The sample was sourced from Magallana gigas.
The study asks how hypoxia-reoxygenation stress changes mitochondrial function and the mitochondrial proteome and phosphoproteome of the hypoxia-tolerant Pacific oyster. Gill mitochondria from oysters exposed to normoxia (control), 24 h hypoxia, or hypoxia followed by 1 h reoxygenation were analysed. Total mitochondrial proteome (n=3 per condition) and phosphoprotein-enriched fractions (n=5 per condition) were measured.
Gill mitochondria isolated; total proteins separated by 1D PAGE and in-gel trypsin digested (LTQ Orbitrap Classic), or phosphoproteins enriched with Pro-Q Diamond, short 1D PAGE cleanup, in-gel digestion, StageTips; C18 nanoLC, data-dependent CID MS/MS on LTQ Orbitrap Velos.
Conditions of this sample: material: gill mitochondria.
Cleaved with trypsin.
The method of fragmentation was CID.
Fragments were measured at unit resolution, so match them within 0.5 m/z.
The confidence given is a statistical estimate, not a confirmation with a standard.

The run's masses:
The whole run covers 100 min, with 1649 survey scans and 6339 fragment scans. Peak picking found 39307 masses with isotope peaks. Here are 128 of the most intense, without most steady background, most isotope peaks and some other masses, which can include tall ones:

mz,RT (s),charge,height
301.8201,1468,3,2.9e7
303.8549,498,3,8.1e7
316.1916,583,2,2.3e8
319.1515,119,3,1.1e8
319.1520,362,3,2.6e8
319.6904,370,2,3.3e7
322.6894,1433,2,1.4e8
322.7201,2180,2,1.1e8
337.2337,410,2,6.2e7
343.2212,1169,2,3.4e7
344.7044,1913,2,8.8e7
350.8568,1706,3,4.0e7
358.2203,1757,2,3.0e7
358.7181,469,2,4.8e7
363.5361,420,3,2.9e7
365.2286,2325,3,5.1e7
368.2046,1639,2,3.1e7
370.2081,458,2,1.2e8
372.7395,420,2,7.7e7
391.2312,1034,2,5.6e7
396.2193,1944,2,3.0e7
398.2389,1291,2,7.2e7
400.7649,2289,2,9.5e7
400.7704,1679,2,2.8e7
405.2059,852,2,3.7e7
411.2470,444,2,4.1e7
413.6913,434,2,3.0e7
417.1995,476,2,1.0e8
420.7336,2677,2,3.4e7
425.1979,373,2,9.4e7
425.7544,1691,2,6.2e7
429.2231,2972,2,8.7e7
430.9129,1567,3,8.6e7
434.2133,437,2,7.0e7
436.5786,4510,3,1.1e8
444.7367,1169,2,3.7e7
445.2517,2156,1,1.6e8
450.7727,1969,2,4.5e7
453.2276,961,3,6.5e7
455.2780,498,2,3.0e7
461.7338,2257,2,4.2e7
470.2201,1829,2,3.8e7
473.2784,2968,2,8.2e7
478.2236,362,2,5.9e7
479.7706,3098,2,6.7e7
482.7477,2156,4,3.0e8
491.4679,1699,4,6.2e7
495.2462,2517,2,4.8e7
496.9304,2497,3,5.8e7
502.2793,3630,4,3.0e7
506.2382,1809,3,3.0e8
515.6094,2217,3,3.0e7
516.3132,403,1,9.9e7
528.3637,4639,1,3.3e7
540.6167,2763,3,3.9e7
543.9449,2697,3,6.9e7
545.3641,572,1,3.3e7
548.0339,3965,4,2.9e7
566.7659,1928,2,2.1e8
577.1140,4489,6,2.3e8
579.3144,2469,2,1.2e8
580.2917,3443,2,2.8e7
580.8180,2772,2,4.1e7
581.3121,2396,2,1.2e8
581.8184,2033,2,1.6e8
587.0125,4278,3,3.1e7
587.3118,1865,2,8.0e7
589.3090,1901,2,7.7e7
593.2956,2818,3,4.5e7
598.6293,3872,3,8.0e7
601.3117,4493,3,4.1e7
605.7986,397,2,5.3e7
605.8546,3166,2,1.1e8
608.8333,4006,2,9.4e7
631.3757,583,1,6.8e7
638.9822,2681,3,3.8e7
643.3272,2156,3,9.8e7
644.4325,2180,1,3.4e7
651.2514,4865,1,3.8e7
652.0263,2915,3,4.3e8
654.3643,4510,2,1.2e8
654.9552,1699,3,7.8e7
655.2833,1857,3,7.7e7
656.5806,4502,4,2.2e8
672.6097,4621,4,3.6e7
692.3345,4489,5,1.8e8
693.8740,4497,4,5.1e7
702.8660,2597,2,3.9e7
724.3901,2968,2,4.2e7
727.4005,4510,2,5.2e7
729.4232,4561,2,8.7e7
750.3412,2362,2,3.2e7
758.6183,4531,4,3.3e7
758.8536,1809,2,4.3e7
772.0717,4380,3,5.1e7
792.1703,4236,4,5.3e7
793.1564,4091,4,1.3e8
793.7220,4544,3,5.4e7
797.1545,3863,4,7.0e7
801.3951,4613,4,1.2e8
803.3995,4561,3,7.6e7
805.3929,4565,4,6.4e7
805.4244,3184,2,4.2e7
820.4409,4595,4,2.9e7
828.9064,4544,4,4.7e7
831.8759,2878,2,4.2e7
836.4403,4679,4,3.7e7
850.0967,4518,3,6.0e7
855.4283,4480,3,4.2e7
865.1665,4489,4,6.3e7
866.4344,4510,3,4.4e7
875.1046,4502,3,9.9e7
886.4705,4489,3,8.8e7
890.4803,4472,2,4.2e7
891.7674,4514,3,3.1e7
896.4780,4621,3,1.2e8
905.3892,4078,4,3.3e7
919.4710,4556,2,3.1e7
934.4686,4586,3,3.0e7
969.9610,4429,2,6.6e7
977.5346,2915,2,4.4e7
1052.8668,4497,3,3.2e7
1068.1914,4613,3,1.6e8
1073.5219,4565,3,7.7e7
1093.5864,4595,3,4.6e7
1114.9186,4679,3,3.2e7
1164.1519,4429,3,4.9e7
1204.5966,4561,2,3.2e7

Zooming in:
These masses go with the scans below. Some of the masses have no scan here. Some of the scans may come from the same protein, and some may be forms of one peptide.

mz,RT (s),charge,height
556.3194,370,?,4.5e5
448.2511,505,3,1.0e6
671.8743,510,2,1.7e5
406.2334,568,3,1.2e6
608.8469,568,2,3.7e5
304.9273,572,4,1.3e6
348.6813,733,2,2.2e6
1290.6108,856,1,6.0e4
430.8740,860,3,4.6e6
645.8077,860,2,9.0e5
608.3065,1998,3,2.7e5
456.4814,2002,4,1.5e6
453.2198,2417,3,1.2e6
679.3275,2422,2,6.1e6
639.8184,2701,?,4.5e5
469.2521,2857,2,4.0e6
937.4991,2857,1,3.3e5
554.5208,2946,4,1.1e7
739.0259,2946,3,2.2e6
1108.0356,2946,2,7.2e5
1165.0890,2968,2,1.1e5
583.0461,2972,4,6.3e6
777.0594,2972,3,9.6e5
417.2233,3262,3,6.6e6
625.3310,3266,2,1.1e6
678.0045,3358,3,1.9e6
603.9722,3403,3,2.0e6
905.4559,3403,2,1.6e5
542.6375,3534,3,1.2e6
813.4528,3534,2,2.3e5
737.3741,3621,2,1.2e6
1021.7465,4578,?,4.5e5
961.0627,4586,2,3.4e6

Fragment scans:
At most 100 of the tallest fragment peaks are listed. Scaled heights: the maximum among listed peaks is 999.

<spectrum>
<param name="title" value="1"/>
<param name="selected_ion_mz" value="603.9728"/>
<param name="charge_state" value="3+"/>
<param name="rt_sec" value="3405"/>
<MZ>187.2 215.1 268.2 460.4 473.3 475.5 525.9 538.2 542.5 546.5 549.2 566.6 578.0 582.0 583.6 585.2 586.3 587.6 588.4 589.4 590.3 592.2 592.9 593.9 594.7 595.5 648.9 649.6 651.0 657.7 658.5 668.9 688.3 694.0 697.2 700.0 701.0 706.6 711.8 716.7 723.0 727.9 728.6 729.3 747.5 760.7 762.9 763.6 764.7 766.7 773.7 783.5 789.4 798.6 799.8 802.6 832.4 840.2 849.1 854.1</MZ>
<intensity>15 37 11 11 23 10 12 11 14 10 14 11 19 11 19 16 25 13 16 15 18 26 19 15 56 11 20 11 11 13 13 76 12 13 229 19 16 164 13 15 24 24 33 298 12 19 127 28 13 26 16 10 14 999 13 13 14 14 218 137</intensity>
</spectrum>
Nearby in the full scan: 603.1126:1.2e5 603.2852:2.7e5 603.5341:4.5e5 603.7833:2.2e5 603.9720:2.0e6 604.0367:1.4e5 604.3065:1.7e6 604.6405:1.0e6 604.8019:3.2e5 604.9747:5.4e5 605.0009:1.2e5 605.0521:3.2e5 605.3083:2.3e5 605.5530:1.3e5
Sequence: ITAIDMDQFSIDNAKK
ID confidence: 99%
Not ruled out: none found
Protein: Uncharacterized protein (A5LGH0, Magallana gigas)
Fragment assignments: 215.1 is b2, 697.2 is y12-H2O++, 706.6 is y12++, 762.9 is y13++, 798.6 is y14++, 849.1 is y15++

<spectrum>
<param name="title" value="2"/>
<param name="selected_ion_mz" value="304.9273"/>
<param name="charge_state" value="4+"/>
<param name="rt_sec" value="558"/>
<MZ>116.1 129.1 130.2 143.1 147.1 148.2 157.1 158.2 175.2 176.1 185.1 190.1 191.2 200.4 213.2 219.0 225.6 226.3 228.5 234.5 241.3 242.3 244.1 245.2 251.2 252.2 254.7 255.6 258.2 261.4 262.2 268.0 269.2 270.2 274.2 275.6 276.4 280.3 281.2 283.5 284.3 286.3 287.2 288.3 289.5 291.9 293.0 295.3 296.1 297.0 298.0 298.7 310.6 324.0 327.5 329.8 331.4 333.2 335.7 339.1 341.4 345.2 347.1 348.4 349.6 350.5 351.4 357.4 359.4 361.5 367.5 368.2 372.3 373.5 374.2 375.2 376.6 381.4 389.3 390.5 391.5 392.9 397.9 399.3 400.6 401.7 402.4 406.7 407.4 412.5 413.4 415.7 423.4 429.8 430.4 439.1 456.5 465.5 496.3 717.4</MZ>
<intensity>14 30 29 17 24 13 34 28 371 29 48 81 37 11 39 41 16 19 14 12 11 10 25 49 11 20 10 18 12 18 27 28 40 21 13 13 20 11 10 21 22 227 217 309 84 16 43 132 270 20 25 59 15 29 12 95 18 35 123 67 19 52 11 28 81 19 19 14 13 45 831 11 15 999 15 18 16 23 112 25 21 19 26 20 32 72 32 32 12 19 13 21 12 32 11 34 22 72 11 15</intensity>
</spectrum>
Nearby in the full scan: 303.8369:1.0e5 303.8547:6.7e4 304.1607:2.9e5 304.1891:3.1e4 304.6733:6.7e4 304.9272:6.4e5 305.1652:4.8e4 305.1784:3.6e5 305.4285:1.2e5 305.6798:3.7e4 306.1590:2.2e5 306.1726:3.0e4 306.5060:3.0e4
Sequence: VLKDKESELR
ID confidence: 99%
Not ruled out: none found
Protein: Uncharacterized protein (A0A8W8IVL7, Magallana gigas)
Fragment assignments: 175.2 is y1, 185.1 is a2, 213.2 is b2, 288.3 is y2, 329.8 is y8-H2O+++, 335.7 is y8+++, 373.5 is y9+++

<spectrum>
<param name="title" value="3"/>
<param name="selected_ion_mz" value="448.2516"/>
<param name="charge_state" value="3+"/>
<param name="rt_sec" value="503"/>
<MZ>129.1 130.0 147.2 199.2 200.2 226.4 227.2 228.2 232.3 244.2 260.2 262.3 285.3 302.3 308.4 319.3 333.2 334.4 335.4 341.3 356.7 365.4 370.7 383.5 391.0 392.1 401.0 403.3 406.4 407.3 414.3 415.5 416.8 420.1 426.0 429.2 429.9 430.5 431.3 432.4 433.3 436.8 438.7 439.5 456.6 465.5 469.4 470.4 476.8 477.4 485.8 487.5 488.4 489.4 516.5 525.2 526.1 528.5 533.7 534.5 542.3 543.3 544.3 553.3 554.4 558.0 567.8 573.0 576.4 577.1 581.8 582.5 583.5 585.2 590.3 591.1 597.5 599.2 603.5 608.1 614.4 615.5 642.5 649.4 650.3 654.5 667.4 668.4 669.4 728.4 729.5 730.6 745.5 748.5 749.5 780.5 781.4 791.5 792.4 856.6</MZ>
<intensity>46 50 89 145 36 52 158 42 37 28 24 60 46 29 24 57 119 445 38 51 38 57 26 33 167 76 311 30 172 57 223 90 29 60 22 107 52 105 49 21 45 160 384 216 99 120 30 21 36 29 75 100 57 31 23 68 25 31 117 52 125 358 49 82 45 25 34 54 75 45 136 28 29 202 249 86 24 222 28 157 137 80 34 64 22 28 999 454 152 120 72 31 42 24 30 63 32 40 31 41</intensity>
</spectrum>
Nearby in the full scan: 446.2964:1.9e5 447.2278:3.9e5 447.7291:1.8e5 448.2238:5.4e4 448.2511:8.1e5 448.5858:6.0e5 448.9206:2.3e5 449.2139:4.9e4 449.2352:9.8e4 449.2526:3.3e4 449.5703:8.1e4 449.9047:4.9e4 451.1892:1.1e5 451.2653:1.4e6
Sequence: RQEEANKNLLK
ID confidence: 99%
Not ruled out: none found
Protein: Acyl-coenzyme A thioesterase 9, mitochondrial (CGI_10010127, K1QG74, Magallana gigas)
Fragment assignments: 147.2 is y1, 260.2 is y2, 285.3 is b2, 401.0 is y7++, 414.3 is b3, 429.2 is b7++, 465.5 is y8++, 487.5 is y4, 542.3 is b9++, 543.3 is b4, 544.3 is b4 isotope, 599.2 is b10++, 614.4 is b5, 728.4 is b6, 856.6 is b7

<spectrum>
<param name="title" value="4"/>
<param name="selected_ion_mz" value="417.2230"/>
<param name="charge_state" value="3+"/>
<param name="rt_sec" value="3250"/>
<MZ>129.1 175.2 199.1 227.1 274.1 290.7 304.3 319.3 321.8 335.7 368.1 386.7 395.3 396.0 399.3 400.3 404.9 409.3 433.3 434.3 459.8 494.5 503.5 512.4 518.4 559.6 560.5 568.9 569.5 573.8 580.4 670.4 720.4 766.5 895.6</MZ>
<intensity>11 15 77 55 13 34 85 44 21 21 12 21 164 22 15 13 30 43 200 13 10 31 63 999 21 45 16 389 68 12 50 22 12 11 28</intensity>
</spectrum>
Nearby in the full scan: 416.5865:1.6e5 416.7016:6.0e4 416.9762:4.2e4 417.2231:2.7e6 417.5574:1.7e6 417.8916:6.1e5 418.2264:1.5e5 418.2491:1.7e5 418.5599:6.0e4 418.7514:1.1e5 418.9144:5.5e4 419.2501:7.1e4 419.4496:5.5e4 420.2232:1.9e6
Sequence: LLKEWFEER
ID confidence: 99%
Not ruled out: none found
Protein: Uncharacterized protein (A0A8W8IVL7, Magallana gigas)
Fragment assignments: 199.1 is a2, 227.1 is b2, 290.7 is y4++, 304.3 is y2, 335.7 is b5++, 409.3 is b6++, 433.3 is y3, 434.3 is y3 isotope, 503.5 is y7-H2O++, 512.4 is y7++, 568.9 is y8++, 580.4 is y4, 670.4 is b5, 766.5 is y5, 895.6 is y6

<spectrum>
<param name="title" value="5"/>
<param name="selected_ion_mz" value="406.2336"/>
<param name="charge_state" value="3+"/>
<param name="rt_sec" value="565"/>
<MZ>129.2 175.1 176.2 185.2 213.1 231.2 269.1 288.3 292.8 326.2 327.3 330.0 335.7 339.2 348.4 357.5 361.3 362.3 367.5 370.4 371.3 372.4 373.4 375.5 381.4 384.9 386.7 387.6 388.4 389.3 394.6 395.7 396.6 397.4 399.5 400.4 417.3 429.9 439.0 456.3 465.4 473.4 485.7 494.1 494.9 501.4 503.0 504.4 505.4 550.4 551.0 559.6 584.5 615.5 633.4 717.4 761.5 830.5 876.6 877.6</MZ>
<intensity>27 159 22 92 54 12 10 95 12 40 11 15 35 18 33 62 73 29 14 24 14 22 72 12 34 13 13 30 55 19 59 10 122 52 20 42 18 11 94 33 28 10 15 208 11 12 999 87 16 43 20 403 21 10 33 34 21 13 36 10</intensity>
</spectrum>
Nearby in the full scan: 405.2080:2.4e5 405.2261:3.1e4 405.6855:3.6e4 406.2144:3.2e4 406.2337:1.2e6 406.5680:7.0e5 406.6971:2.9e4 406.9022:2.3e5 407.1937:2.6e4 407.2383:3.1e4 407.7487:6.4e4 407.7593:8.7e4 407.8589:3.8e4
Same neutral mass as scan 2, at another charge and at about the same time. Recurring here: that scan's b2, y1 and y2.
Sequence: VLKDKESELR
ID confidence: 99%
Not ruled out: none found
Protein: Uncharacterized protein (A0A8W8IVL7, Magallana gigas)
Fragment assignments: 175.1 is y1, 185.2 is a2, 213.1 is b2, 288.3 is y2, 381.4 is y6++, 439.0 is y7++, 456.3 is b4, 465.4 is b8++, 494.1 is y8-H2O++, 503.0 is y8++, 504.4 is y4, 505.4 is y4 isotope, 550.4 is y9-H2O++, 559.6 is y9++, 584.5 is b5, 633.4 is y5, 761.5 is y6, 876.6 is y7, 877.6 is y7 isotope

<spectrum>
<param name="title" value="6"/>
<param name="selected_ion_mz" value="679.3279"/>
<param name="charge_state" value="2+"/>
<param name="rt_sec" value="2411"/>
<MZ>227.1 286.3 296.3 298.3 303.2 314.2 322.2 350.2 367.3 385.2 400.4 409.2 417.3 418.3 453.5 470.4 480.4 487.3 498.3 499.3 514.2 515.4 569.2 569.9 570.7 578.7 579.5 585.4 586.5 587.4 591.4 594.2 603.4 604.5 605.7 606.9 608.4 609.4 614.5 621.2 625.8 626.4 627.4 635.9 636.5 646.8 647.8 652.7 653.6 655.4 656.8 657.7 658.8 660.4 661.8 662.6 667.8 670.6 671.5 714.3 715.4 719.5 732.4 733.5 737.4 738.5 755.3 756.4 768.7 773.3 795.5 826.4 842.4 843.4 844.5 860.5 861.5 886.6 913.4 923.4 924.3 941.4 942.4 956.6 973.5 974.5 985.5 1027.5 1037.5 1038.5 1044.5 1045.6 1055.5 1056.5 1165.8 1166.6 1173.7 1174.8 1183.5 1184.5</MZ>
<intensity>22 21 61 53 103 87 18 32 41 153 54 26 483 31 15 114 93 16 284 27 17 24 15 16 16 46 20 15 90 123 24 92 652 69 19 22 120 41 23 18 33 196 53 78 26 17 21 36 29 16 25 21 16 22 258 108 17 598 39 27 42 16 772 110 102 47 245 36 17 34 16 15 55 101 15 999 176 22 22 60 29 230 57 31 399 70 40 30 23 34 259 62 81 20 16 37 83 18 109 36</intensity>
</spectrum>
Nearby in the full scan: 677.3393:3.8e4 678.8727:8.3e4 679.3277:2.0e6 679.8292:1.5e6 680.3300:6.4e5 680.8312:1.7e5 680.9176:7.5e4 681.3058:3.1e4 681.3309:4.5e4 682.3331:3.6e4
Sequence: SPEALQEWNQR
ID confidence: 99%
Not ruled out: none found
Protein: Uncharacterized protein (A5LGH0, Magallana gigas)
Fragment assignments: 296.3 is b3-H2O, 303.2 is y2, 314.2 is b3, 385.2 is b4, 417.3 is y3, 418.3 is y3 isotope, 480.4 is b5-H2O, 498.3 is b5, 499.3 is b5 isotope, 587.4 is y9++, 603.4 is y4, 604.5 is y4 isotope, 608.4 is b6-H2O, 626.4 is b6, 627.4 is b6 isotope, 635.9 is y10++, 670.6 is precursor-H2O++, 714.3 is y5-H2O, 715.4 is y5-NH3, 732.4 is y5, 733.5 is y5 isotope, 737.4 is b7-H2O, 755.3 is b7, 756.4 is b7 isotope, 842.4 is y6-H2O, 843.4 is y6-NH3, 844.5 is y6-NH3 isotope, 860.5 is y6, 861.5 is y6 isotope, 923.4 is b8-H2O, 924.3 is b8-H2O isotope, 941.4 is b8, 942.4 is b8 isotope, 956.6 is y7-NH3, 973.5 is y7, 974.5 is y7 isotope, 1037.5 is b9-H2O, 1038.5 is b9-NH3, 1044.5 is y8, 1045.6 is y8 isotope, 1055.5 is b9, 1056.5 is b9 isotope, 1166.6 is b10-NH3, 1173.7 is y9, 1174.8 is y9 isotope, 1183.5 is b10, 1184.5 is b10 isotope

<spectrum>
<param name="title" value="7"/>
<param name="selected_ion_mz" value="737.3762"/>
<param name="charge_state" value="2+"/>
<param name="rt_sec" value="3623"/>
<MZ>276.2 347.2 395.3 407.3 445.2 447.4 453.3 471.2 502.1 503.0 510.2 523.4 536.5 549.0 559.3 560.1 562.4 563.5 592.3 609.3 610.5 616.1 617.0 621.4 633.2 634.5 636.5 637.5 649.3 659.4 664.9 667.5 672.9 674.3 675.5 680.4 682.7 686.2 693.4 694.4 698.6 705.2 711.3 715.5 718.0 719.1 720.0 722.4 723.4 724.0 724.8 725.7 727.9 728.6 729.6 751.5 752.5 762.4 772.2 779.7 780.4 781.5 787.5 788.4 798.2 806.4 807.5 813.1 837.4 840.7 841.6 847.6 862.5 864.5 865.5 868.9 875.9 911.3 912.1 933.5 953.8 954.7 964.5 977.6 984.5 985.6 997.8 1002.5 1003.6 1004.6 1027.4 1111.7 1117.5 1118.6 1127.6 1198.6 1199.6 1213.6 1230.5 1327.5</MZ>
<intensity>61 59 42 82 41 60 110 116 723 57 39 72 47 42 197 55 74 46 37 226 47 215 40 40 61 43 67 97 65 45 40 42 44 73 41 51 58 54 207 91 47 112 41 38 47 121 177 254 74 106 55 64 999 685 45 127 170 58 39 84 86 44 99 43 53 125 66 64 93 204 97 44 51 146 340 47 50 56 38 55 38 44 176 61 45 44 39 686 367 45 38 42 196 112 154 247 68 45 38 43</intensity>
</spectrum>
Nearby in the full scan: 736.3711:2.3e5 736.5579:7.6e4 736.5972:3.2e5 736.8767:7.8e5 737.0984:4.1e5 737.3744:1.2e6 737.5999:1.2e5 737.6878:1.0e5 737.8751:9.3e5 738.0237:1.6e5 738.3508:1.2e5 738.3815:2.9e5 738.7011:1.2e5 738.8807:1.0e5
Sequence: FQAYVLDTFQNK
ID confidence: 90%
Not ruled out: ELLDPVIMDYHK via the M+1 peak 5%
The fragments do not clearly separate these candidates.
Protein: Uncharacterized protein (A0A8W8IVL7, Magallana gigas)
Fragment assignments (best match): 276.2 is b2, 347.2 is b3, 510.2 is b4, 536.5 is y4, 592.3 is b5-NH3, 609.3 is b5, 637.5 is y5, 722.4 is b6, 723.4 is b6 isotope, 727.9 is precursor-H2O++, 752.5 is y6, 837.4 is b7, 865.5 is y7, 964.5 is y8, 1127.6 is y9, 1198.6 is y10, 1199.6 is y10 isotope, 1213.6 is b10, 1327.5 is b11

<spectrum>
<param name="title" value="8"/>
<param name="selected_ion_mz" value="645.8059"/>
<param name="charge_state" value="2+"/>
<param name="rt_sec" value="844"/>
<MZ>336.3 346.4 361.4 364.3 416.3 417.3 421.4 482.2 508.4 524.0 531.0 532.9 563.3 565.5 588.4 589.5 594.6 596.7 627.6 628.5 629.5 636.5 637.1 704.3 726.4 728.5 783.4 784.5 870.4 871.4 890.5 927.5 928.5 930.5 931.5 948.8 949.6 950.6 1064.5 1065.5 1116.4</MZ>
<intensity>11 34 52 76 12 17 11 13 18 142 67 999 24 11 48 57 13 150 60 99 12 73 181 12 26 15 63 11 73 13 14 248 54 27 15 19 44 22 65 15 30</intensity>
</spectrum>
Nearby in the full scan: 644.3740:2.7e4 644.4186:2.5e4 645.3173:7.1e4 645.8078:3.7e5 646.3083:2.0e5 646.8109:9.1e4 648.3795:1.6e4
Sequence: IIHGSGYSDADR
ID confidence: 99%
Not ruled out: none found
Protein: Guanine nucleotide-binding protein subunit alpha (CGI_10011708, K1QAV0, Magallana gigas)
Fragment assignments: 346.4 is b3-H2O, 361.4 is y3, 364.3 is b3, 524.0 is y10-H2O++, 532.9 is y10++, 563.3 is y5, 589.5 is y11++, 637.1 is precursor-H2O++, 726.4 is y6, 728.5 is b7, 783.4 is y7, 784.5 is y7 isotope, 870.4 is y8, 871.4 is y8 isotope, 927.5 is y9, 928.5 is y9 isotope, 930.5 is b9, 931.5 is b9 isotope, 1064.5 is y10, 1065.5 is y10 isotope, 1116.4 is b11

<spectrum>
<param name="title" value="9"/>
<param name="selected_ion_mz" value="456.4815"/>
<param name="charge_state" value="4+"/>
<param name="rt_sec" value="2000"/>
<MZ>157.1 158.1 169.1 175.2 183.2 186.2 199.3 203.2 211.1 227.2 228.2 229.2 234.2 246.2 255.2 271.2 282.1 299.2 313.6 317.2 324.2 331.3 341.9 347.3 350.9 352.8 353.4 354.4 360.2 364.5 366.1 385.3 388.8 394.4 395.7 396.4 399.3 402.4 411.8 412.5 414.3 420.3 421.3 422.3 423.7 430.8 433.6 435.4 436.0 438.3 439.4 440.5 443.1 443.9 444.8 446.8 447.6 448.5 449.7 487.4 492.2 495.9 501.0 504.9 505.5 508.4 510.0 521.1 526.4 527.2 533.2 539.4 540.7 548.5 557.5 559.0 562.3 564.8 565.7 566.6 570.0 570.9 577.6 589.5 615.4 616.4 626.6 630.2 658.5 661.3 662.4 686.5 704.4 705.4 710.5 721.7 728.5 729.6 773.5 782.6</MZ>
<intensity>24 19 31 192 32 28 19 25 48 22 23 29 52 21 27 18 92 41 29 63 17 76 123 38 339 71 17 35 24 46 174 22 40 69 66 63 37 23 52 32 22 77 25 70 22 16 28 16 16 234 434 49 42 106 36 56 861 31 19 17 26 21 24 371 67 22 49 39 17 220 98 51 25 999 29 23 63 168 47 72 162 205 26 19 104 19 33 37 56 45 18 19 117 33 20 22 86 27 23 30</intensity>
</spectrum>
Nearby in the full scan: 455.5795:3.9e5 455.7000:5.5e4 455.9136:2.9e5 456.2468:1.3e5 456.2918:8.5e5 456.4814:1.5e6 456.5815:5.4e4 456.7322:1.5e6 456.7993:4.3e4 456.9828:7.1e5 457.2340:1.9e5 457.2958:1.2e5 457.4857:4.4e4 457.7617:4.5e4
Sequence: IIHGSGYSDADRSGFIK
ID confidence: 99%
Not ruled out: none found
Protein: Guanine nucleotide-binding protein subunit alpha (CGI_10011708, K1QAV0, Magallana gigas)
Fragment assignments: 227.2 is b2, 366.1 is y10+++, 438.3 is y8-H2O++, 439.4 is y12+++, 447.6 is y8++, 504.9 is y9++, 508.4 is b5, 533.2 is y15+++ or y5-H2O, 548.5 is y10++, 570.9 is y16+++, 728.5 is b7, 729.6 is b7 isotope

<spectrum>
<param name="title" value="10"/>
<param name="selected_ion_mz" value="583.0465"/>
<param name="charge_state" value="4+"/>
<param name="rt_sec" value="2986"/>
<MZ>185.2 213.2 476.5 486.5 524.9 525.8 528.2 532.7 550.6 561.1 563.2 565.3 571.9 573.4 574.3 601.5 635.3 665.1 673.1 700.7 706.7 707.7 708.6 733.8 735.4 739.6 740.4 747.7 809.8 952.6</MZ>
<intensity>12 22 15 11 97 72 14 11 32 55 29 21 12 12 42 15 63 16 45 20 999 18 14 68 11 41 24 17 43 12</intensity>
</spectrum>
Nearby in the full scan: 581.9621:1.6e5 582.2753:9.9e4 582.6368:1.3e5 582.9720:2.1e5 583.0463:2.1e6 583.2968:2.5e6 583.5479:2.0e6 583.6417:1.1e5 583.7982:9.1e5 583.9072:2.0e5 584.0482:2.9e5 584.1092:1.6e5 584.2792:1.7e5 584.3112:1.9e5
Sequence: IVTITDDDKYTLPHDDAQLR
ID confidence: 99%
Not ruled out: none found
Protein: Uncharacterized protein (A5LGH0, Magallana gigas)
Fragment assignments: 213.2 is b2, 524.9 is y13+++, 563.2 is y14+++, 635.3 is y16+++, 706.7 is y18+++, 739.6 is y19+++

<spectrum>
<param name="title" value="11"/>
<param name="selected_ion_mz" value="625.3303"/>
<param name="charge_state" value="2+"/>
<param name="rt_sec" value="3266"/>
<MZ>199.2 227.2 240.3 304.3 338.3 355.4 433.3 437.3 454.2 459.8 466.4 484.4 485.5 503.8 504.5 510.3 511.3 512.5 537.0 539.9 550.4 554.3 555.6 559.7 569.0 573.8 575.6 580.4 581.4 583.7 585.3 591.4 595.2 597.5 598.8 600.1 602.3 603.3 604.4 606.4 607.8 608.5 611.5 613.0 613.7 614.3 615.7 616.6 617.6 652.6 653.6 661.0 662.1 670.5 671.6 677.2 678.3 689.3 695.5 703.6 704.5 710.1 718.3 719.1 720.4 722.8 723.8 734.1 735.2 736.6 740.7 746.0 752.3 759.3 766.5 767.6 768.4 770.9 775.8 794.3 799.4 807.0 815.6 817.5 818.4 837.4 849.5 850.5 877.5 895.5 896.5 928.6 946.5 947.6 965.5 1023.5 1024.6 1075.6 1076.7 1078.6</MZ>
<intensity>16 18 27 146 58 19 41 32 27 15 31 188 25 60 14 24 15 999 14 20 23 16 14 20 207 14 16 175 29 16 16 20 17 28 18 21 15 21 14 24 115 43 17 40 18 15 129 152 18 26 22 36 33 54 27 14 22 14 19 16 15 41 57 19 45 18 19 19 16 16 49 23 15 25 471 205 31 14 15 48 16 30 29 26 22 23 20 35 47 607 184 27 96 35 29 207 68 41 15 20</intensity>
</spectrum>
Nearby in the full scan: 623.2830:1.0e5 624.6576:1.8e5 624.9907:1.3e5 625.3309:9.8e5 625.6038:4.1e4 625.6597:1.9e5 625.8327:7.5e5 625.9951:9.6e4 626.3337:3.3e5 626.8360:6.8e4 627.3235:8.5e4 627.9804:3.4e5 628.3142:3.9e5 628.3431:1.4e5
Same neutral mass as scan 4, in a different charge state and at about the same time. Recurring here: scan 4's b5, y2, y3, y4, y5, y6, y7++ and y8++.
Sequence: LLKEWFEER
ID confidence: 99%
Not ruled out: none found
Protein: Uncharacterized protein (A0A8W8IVL7, Magallana gigas)
Fragment assignments: 304.3 is y2, 338.3 is b3-NH3, 433.3 is y3, 466.4 is b4-H2O, 484.4 is b4, 485.5 is b4 isotope, 512.5 is y7++, 569.0 is y8++, 580.4 is y4, 581.4 is y4 isotope, 616.6 is precursor-H2O++, 652.6 is b5-H2O, 670.5 is b5, 671.6 is b5 isotope, 766.5 is y5, 767.6 is y5 isotope, 817.5 is b6, 877.5 is y6-H2O, 895.5 is y6, 896.5 is y6 isotope, 928.6 is b7-H2O, 946.5 is b7, 947.6 is b7 isotope, 1023.5 is y7, 1024.6 is y7 isotope, 1075.6 is b8, 1076.7 is b8 isotope

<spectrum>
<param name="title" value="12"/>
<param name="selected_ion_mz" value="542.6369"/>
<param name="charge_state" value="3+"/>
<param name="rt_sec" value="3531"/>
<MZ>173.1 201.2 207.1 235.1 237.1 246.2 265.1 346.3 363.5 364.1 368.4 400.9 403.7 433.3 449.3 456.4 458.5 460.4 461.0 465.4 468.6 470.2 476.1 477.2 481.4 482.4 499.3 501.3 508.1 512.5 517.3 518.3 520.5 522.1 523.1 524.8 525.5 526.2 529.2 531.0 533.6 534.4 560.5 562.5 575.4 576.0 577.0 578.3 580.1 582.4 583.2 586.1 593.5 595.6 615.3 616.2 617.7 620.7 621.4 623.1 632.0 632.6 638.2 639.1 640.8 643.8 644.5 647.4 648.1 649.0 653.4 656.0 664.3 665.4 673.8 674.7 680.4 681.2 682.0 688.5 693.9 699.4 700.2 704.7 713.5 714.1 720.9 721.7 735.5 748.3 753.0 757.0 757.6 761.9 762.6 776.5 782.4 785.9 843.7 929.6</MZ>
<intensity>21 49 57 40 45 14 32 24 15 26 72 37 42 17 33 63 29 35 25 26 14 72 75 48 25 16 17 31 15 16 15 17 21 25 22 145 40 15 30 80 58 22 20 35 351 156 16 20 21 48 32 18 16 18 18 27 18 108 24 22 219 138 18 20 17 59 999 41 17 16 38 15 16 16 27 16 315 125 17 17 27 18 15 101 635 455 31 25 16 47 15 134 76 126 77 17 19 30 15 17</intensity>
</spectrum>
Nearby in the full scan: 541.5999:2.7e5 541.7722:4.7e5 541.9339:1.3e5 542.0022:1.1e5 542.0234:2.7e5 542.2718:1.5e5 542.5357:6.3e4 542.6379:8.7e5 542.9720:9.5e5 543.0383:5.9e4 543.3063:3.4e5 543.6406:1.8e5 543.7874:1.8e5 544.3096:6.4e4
Sequence: LSYLTELAAAHPALR
ID confidence: 99%
Not ruled out: none found
Protein: Ganglioside-induced differentiation-associated protein 1 (CGI_10027055, K1R6K4, Magallana gigas)
Fragment assignments: 173.1 is a2, 201.2 is b2, 364.1 is b3, 403.7 is y8++, 524.8 is y10++, 575.4 is y11++, 578.3 is b5, 632.0 is y12++, 704.7 is y13-H2O++ or y13-NH3++, 713.5 is y13++, 757.0 is y14++

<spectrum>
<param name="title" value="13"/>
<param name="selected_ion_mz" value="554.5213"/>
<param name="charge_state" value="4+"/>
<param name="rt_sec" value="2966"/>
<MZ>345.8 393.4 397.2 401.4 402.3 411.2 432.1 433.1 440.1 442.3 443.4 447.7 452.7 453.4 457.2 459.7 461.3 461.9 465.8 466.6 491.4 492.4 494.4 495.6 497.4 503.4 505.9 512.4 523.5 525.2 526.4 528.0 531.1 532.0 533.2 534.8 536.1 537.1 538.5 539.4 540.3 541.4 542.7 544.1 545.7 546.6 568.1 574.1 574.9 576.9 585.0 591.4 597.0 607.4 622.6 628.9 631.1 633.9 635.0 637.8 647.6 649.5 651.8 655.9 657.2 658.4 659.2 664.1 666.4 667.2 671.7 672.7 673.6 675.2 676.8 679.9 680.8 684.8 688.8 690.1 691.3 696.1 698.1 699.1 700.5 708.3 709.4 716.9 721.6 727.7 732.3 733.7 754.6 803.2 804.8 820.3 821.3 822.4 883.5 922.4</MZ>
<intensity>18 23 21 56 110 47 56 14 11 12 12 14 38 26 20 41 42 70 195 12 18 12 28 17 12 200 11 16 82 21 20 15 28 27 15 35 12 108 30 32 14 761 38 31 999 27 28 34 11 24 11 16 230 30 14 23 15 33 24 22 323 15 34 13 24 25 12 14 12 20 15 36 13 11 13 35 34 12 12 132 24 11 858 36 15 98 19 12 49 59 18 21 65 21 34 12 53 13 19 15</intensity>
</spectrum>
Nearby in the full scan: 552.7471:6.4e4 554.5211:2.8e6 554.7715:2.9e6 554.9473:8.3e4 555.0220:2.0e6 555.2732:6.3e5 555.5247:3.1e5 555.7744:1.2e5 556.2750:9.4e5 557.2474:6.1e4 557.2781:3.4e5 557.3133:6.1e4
Sequence: QADYETITTFDEPHVHAIK
ID confidence: 99%
Not ruled out: none found
Protein: Guanine nucleotide-binding protein subunit alpha (CGI_10011708, K1QAV0, Magallana gigas)
Fragment assignments: 465.8 is y12+++ or y8++, 503.4 is b9-H2O++ or y13+++, 523.5 is y9++, 537.1 is y14+++, 597.0 is y10++, 607.4 is b5, 647.6 is y11++, 698.1 is y12++, 708.3 is b6, 709.4 is b6 isotope, 821.3 is b7, 822.4 is b7 isotope

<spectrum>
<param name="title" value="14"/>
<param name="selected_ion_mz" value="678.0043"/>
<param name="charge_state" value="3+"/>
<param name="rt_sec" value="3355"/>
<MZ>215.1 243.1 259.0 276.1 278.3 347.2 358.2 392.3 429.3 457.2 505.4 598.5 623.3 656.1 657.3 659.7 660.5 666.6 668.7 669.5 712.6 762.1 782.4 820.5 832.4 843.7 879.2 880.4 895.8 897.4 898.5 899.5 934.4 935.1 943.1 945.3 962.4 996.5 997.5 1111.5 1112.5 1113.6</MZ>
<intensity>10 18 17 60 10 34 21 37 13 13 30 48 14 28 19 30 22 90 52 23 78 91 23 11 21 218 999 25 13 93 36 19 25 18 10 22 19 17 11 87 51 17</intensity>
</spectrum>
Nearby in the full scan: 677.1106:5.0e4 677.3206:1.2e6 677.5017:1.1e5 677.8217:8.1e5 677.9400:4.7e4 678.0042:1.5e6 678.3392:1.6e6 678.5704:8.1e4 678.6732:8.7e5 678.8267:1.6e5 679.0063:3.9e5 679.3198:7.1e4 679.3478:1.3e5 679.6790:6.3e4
Sequence: FQAYVLDTFQNKTEEAK
ID confidence: 99%
Not ruled out: none found
Protein: Uncharacterized protein (A0A8W8IVL7, Magallana gigas)
Fragment assignments: 276.1 is b2, 712.6 is y12++, 762.1 is y13++, 843.7 is y14++ or b14++, 879.2 is y15++

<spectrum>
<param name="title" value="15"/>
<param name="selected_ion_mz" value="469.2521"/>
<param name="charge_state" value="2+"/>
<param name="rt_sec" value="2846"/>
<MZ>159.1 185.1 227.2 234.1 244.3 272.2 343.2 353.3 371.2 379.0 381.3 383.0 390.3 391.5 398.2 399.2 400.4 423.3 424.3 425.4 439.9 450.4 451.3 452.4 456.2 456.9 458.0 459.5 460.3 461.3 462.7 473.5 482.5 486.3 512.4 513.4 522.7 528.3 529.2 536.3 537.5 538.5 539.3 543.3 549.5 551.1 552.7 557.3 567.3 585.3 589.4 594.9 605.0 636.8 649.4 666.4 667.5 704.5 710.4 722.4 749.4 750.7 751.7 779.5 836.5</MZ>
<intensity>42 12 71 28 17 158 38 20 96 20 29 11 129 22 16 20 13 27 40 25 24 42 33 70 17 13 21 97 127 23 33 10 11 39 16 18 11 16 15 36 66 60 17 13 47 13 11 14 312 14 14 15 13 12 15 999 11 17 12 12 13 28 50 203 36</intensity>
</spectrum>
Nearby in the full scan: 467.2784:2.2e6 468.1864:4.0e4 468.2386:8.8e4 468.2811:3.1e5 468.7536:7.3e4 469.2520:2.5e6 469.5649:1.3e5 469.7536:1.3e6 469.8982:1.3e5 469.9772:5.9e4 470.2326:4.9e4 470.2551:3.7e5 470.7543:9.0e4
Sequence: TGIVDAFSK
ID confidence: 99%
Not ruled out: none found
Protein: Uncharacterized protein (A5LGH0, Magallana gigas)
Fragment assignments: 159.1 is b2, 234.1 is y2, 272.2 is b3, 371.2 is b4, 381.3 is y3, 390.3 is y7++, 452.4 is y4, 460.3 is precursor-H2O++, 486.3 is b5, 567.3 is y5, 666.4 is y6, 667.5 is y6 isotope, 779.5 is y7, 836.5 is y8

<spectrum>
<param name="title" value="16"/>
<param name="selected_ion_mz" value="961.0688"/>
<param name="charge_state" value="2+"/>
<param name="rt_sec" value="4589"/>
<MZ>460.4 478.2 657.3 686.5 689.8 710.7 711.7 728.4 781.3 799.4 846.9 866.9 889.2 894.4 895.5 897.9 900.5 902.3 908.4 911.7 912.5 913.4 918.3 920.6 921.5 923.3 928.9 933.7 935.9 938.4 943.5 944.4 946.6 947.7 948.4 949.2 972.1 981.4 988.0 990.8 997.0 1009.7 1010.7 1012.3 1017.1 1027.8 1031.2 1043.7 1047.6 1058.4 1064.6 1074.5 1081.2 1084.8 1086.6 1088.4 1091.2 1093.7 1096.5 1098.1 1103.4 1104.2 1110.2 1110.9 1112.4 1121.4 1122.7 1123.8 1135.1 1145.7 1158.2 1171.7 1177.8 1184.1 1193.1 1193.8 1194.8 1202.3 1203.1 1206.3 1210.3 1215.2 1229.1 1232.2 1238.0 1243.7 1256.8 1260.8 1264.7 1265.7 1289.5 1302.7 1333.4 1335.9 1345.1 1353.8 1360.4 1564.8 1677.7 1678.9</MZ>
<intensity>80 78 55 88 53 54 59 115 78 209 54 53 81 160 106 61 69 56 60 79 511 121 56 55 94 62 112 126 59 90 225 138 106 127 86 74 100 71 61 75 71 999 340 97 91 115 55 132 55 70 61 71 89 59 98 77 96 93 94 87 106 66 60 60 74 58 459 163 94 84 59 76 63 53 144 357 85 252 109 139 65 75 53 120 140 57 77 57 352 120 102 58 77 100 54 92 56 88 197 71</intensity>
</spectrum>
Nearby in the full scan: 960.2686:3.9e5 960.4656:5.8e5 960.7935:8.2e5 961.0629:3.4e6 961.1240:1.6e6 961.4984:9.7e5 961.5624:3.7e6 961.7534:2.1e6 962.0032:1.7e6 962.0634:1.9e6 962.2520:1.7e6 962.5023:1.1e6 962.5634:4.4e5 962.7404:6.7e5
Sequence: IWGQTAAAIPILSEIIPK
ID confidence: 90%
Not ruled out: none found
Protein: Uncharacterized protein (A5LGH0, Magallana gigas)
Fragment assignments: 657.3 is b6, 686.5 is y6, 728.4 is b7, 799.4 is b8 or y7, 894.4 is b9-H2O or y8-H2O, 912.5 is y8 or b9, 1009.7 is y9, 1010.7 is y9 isotope, 1122.7 is y10, 1123.8 is y10 isotope, 1193.8 is y11, 1194.8 is y11 isotope, 1264.7 is y12, 1265.7 is y12 isotope, 1335.9 is y13, 1564.8 is b15 or y15

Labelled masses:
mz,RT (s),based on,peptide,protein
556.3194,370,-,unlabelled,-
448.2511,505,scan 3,RQEEANKNLLK,"Acyl-coenzyme A thioesterase 9, mitochondrial (K1QG74)"
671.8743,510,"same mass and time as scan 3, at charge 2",RQEEANKNLLK,"Acyl-coenzyme A thioesterase 9, mitochondrial (K1QG74)"
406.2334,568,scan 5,VLKDKESELR,Uncharacterized protein (A0A8W8IVL7)
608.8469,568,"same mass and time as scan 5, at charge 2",VLKDKESELR,Uncharacterized protein (A0A8W8IVL7)
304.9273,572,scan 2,VLKDKESELR,Uncharacterized protein (A0A8W8IVL7)
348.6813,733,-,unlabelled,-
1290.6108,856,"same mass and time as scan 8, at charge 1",IIHGSGYSDADR,Guanine nucleotide-binding protein subunit alpha (K1QAV0)
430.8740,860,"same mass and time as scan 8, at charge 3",IIHGSGYSDADR,Guanine nucleotide-binding protein subunit alpha (K1QAV0)
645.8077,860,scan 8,IIHGSGYSDADR,Guanine nucleotide-binding protein subunit alpha (K1QAV0)
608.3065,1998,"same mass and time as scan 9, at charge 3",IIHGSGYSDADRSGFIK,Guanine nucleotide-binding protein subunit alpha (K1QAV0)
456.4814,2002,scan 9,IIHGSGYSDADRSGFIK,Guanine nucleotide-binding protein subunit alpha (K1QAV0)
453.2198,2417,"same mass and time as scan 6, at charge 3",SPEALQEWNQR,Uncharacterized protein (A5LGH0)
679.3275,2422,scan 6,SPEALQEWNQR,Uncharacterized protein (A5LGH0)
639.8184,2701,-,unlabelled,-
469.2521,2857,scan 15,TGIVDAFSK,Uncharacterized protein (A5LGH0)
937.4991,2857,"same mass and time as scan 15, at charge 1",TGIVDAFSK,Uncharacterized protein (A5LGH0)
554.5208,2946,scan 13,QADYETITTFDEPHVHAIK,Guanine nucleotide-binding protein subunit alpha (K1QAV0)
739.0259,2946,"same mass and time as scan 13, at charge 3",QADYETITTFDEPHVHAIK,Guanine nucleotide-binding protein subunit alpha (K1QAV0)
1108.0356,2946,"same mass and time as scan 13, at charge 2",QADYETITTFDEPHVHAIK,Guanine nucleotide-binding protein subunit alpha (K1QAV0)
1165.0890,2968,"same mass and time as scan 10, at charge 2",IVTITDDDKYTLPHDDAQLR,Uncharacterized protein (A5LGH0)
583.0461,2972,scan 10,IVTITDDDKYTLPHDDAQLR,Uncharacterized protein (A5LGH0)
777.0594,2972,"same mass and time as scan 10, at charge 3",IVTITDDDKYTLPHDDAQLR,Uncharacterized protein (A5LGH0)
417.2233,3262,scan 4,LLKEWFEER,Uncharacterized protein (A0A8W8IVL7)
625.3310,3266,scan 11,LLKEWFEER,Uncharacterized protein (A0A8W8IVL7)
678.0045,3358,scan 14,FQAYVLDTFQNKTEEAK,Uncharacterized protein (A0A8W8IVL7)
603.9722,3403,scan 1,ITAIDMDQFSIDNAKK,Uncharacterized protein (A5LGH0)
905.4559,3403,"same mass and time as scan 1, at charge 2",ITAIDMDQFSIDNAKK,Uncharacterized protein (A5LGH0)
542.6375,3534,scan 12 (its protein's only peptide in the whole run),LSYLTELAAAHPALR,Ganglioside-induced differentiation-associated protein 1 (K1R6K4) (rests on one peptide)
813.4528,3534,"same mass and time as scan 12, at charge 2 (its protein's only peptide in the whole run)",LSYLTELAAAHPALR,Ganglioside-induced differentiation-associated protein 1 (K1R6K4) (rests on one peptide)
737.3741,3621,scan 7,FQAYVLDTFQNK,Uncharacterized protein (A0A8W8IVL7)
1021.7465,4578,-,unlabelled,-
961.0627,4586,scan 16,IWGQTAAAIPILSEIIPK,Uncharacterized protein (A5LGH0)

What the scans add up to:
- Scans 1, 6, 10, 15 and 16: 5 peptides of Uncharacterized protein (A5LGH0, Magallana gigas). These scans cover residues 29-37, 70-107, 135-145 and 184-199 of its 342 residues.
- Scans 2, 4, 5, 7, 11 and 14: 4 peptides of Uncharacterized protein (A0A8W8IVL7, Magallana gigas). These scans cover residues 152-160, 194-203 and 309-325 of its 422 residues.
- Scans 8, 9 and 13: 3 peptides of Guanine nucleotide-binding protein subunit alpha (CGI_10011708, K1QAV0, Magallana gigas). These scans cover residues 55-71 and 109-127 of its 353 residues.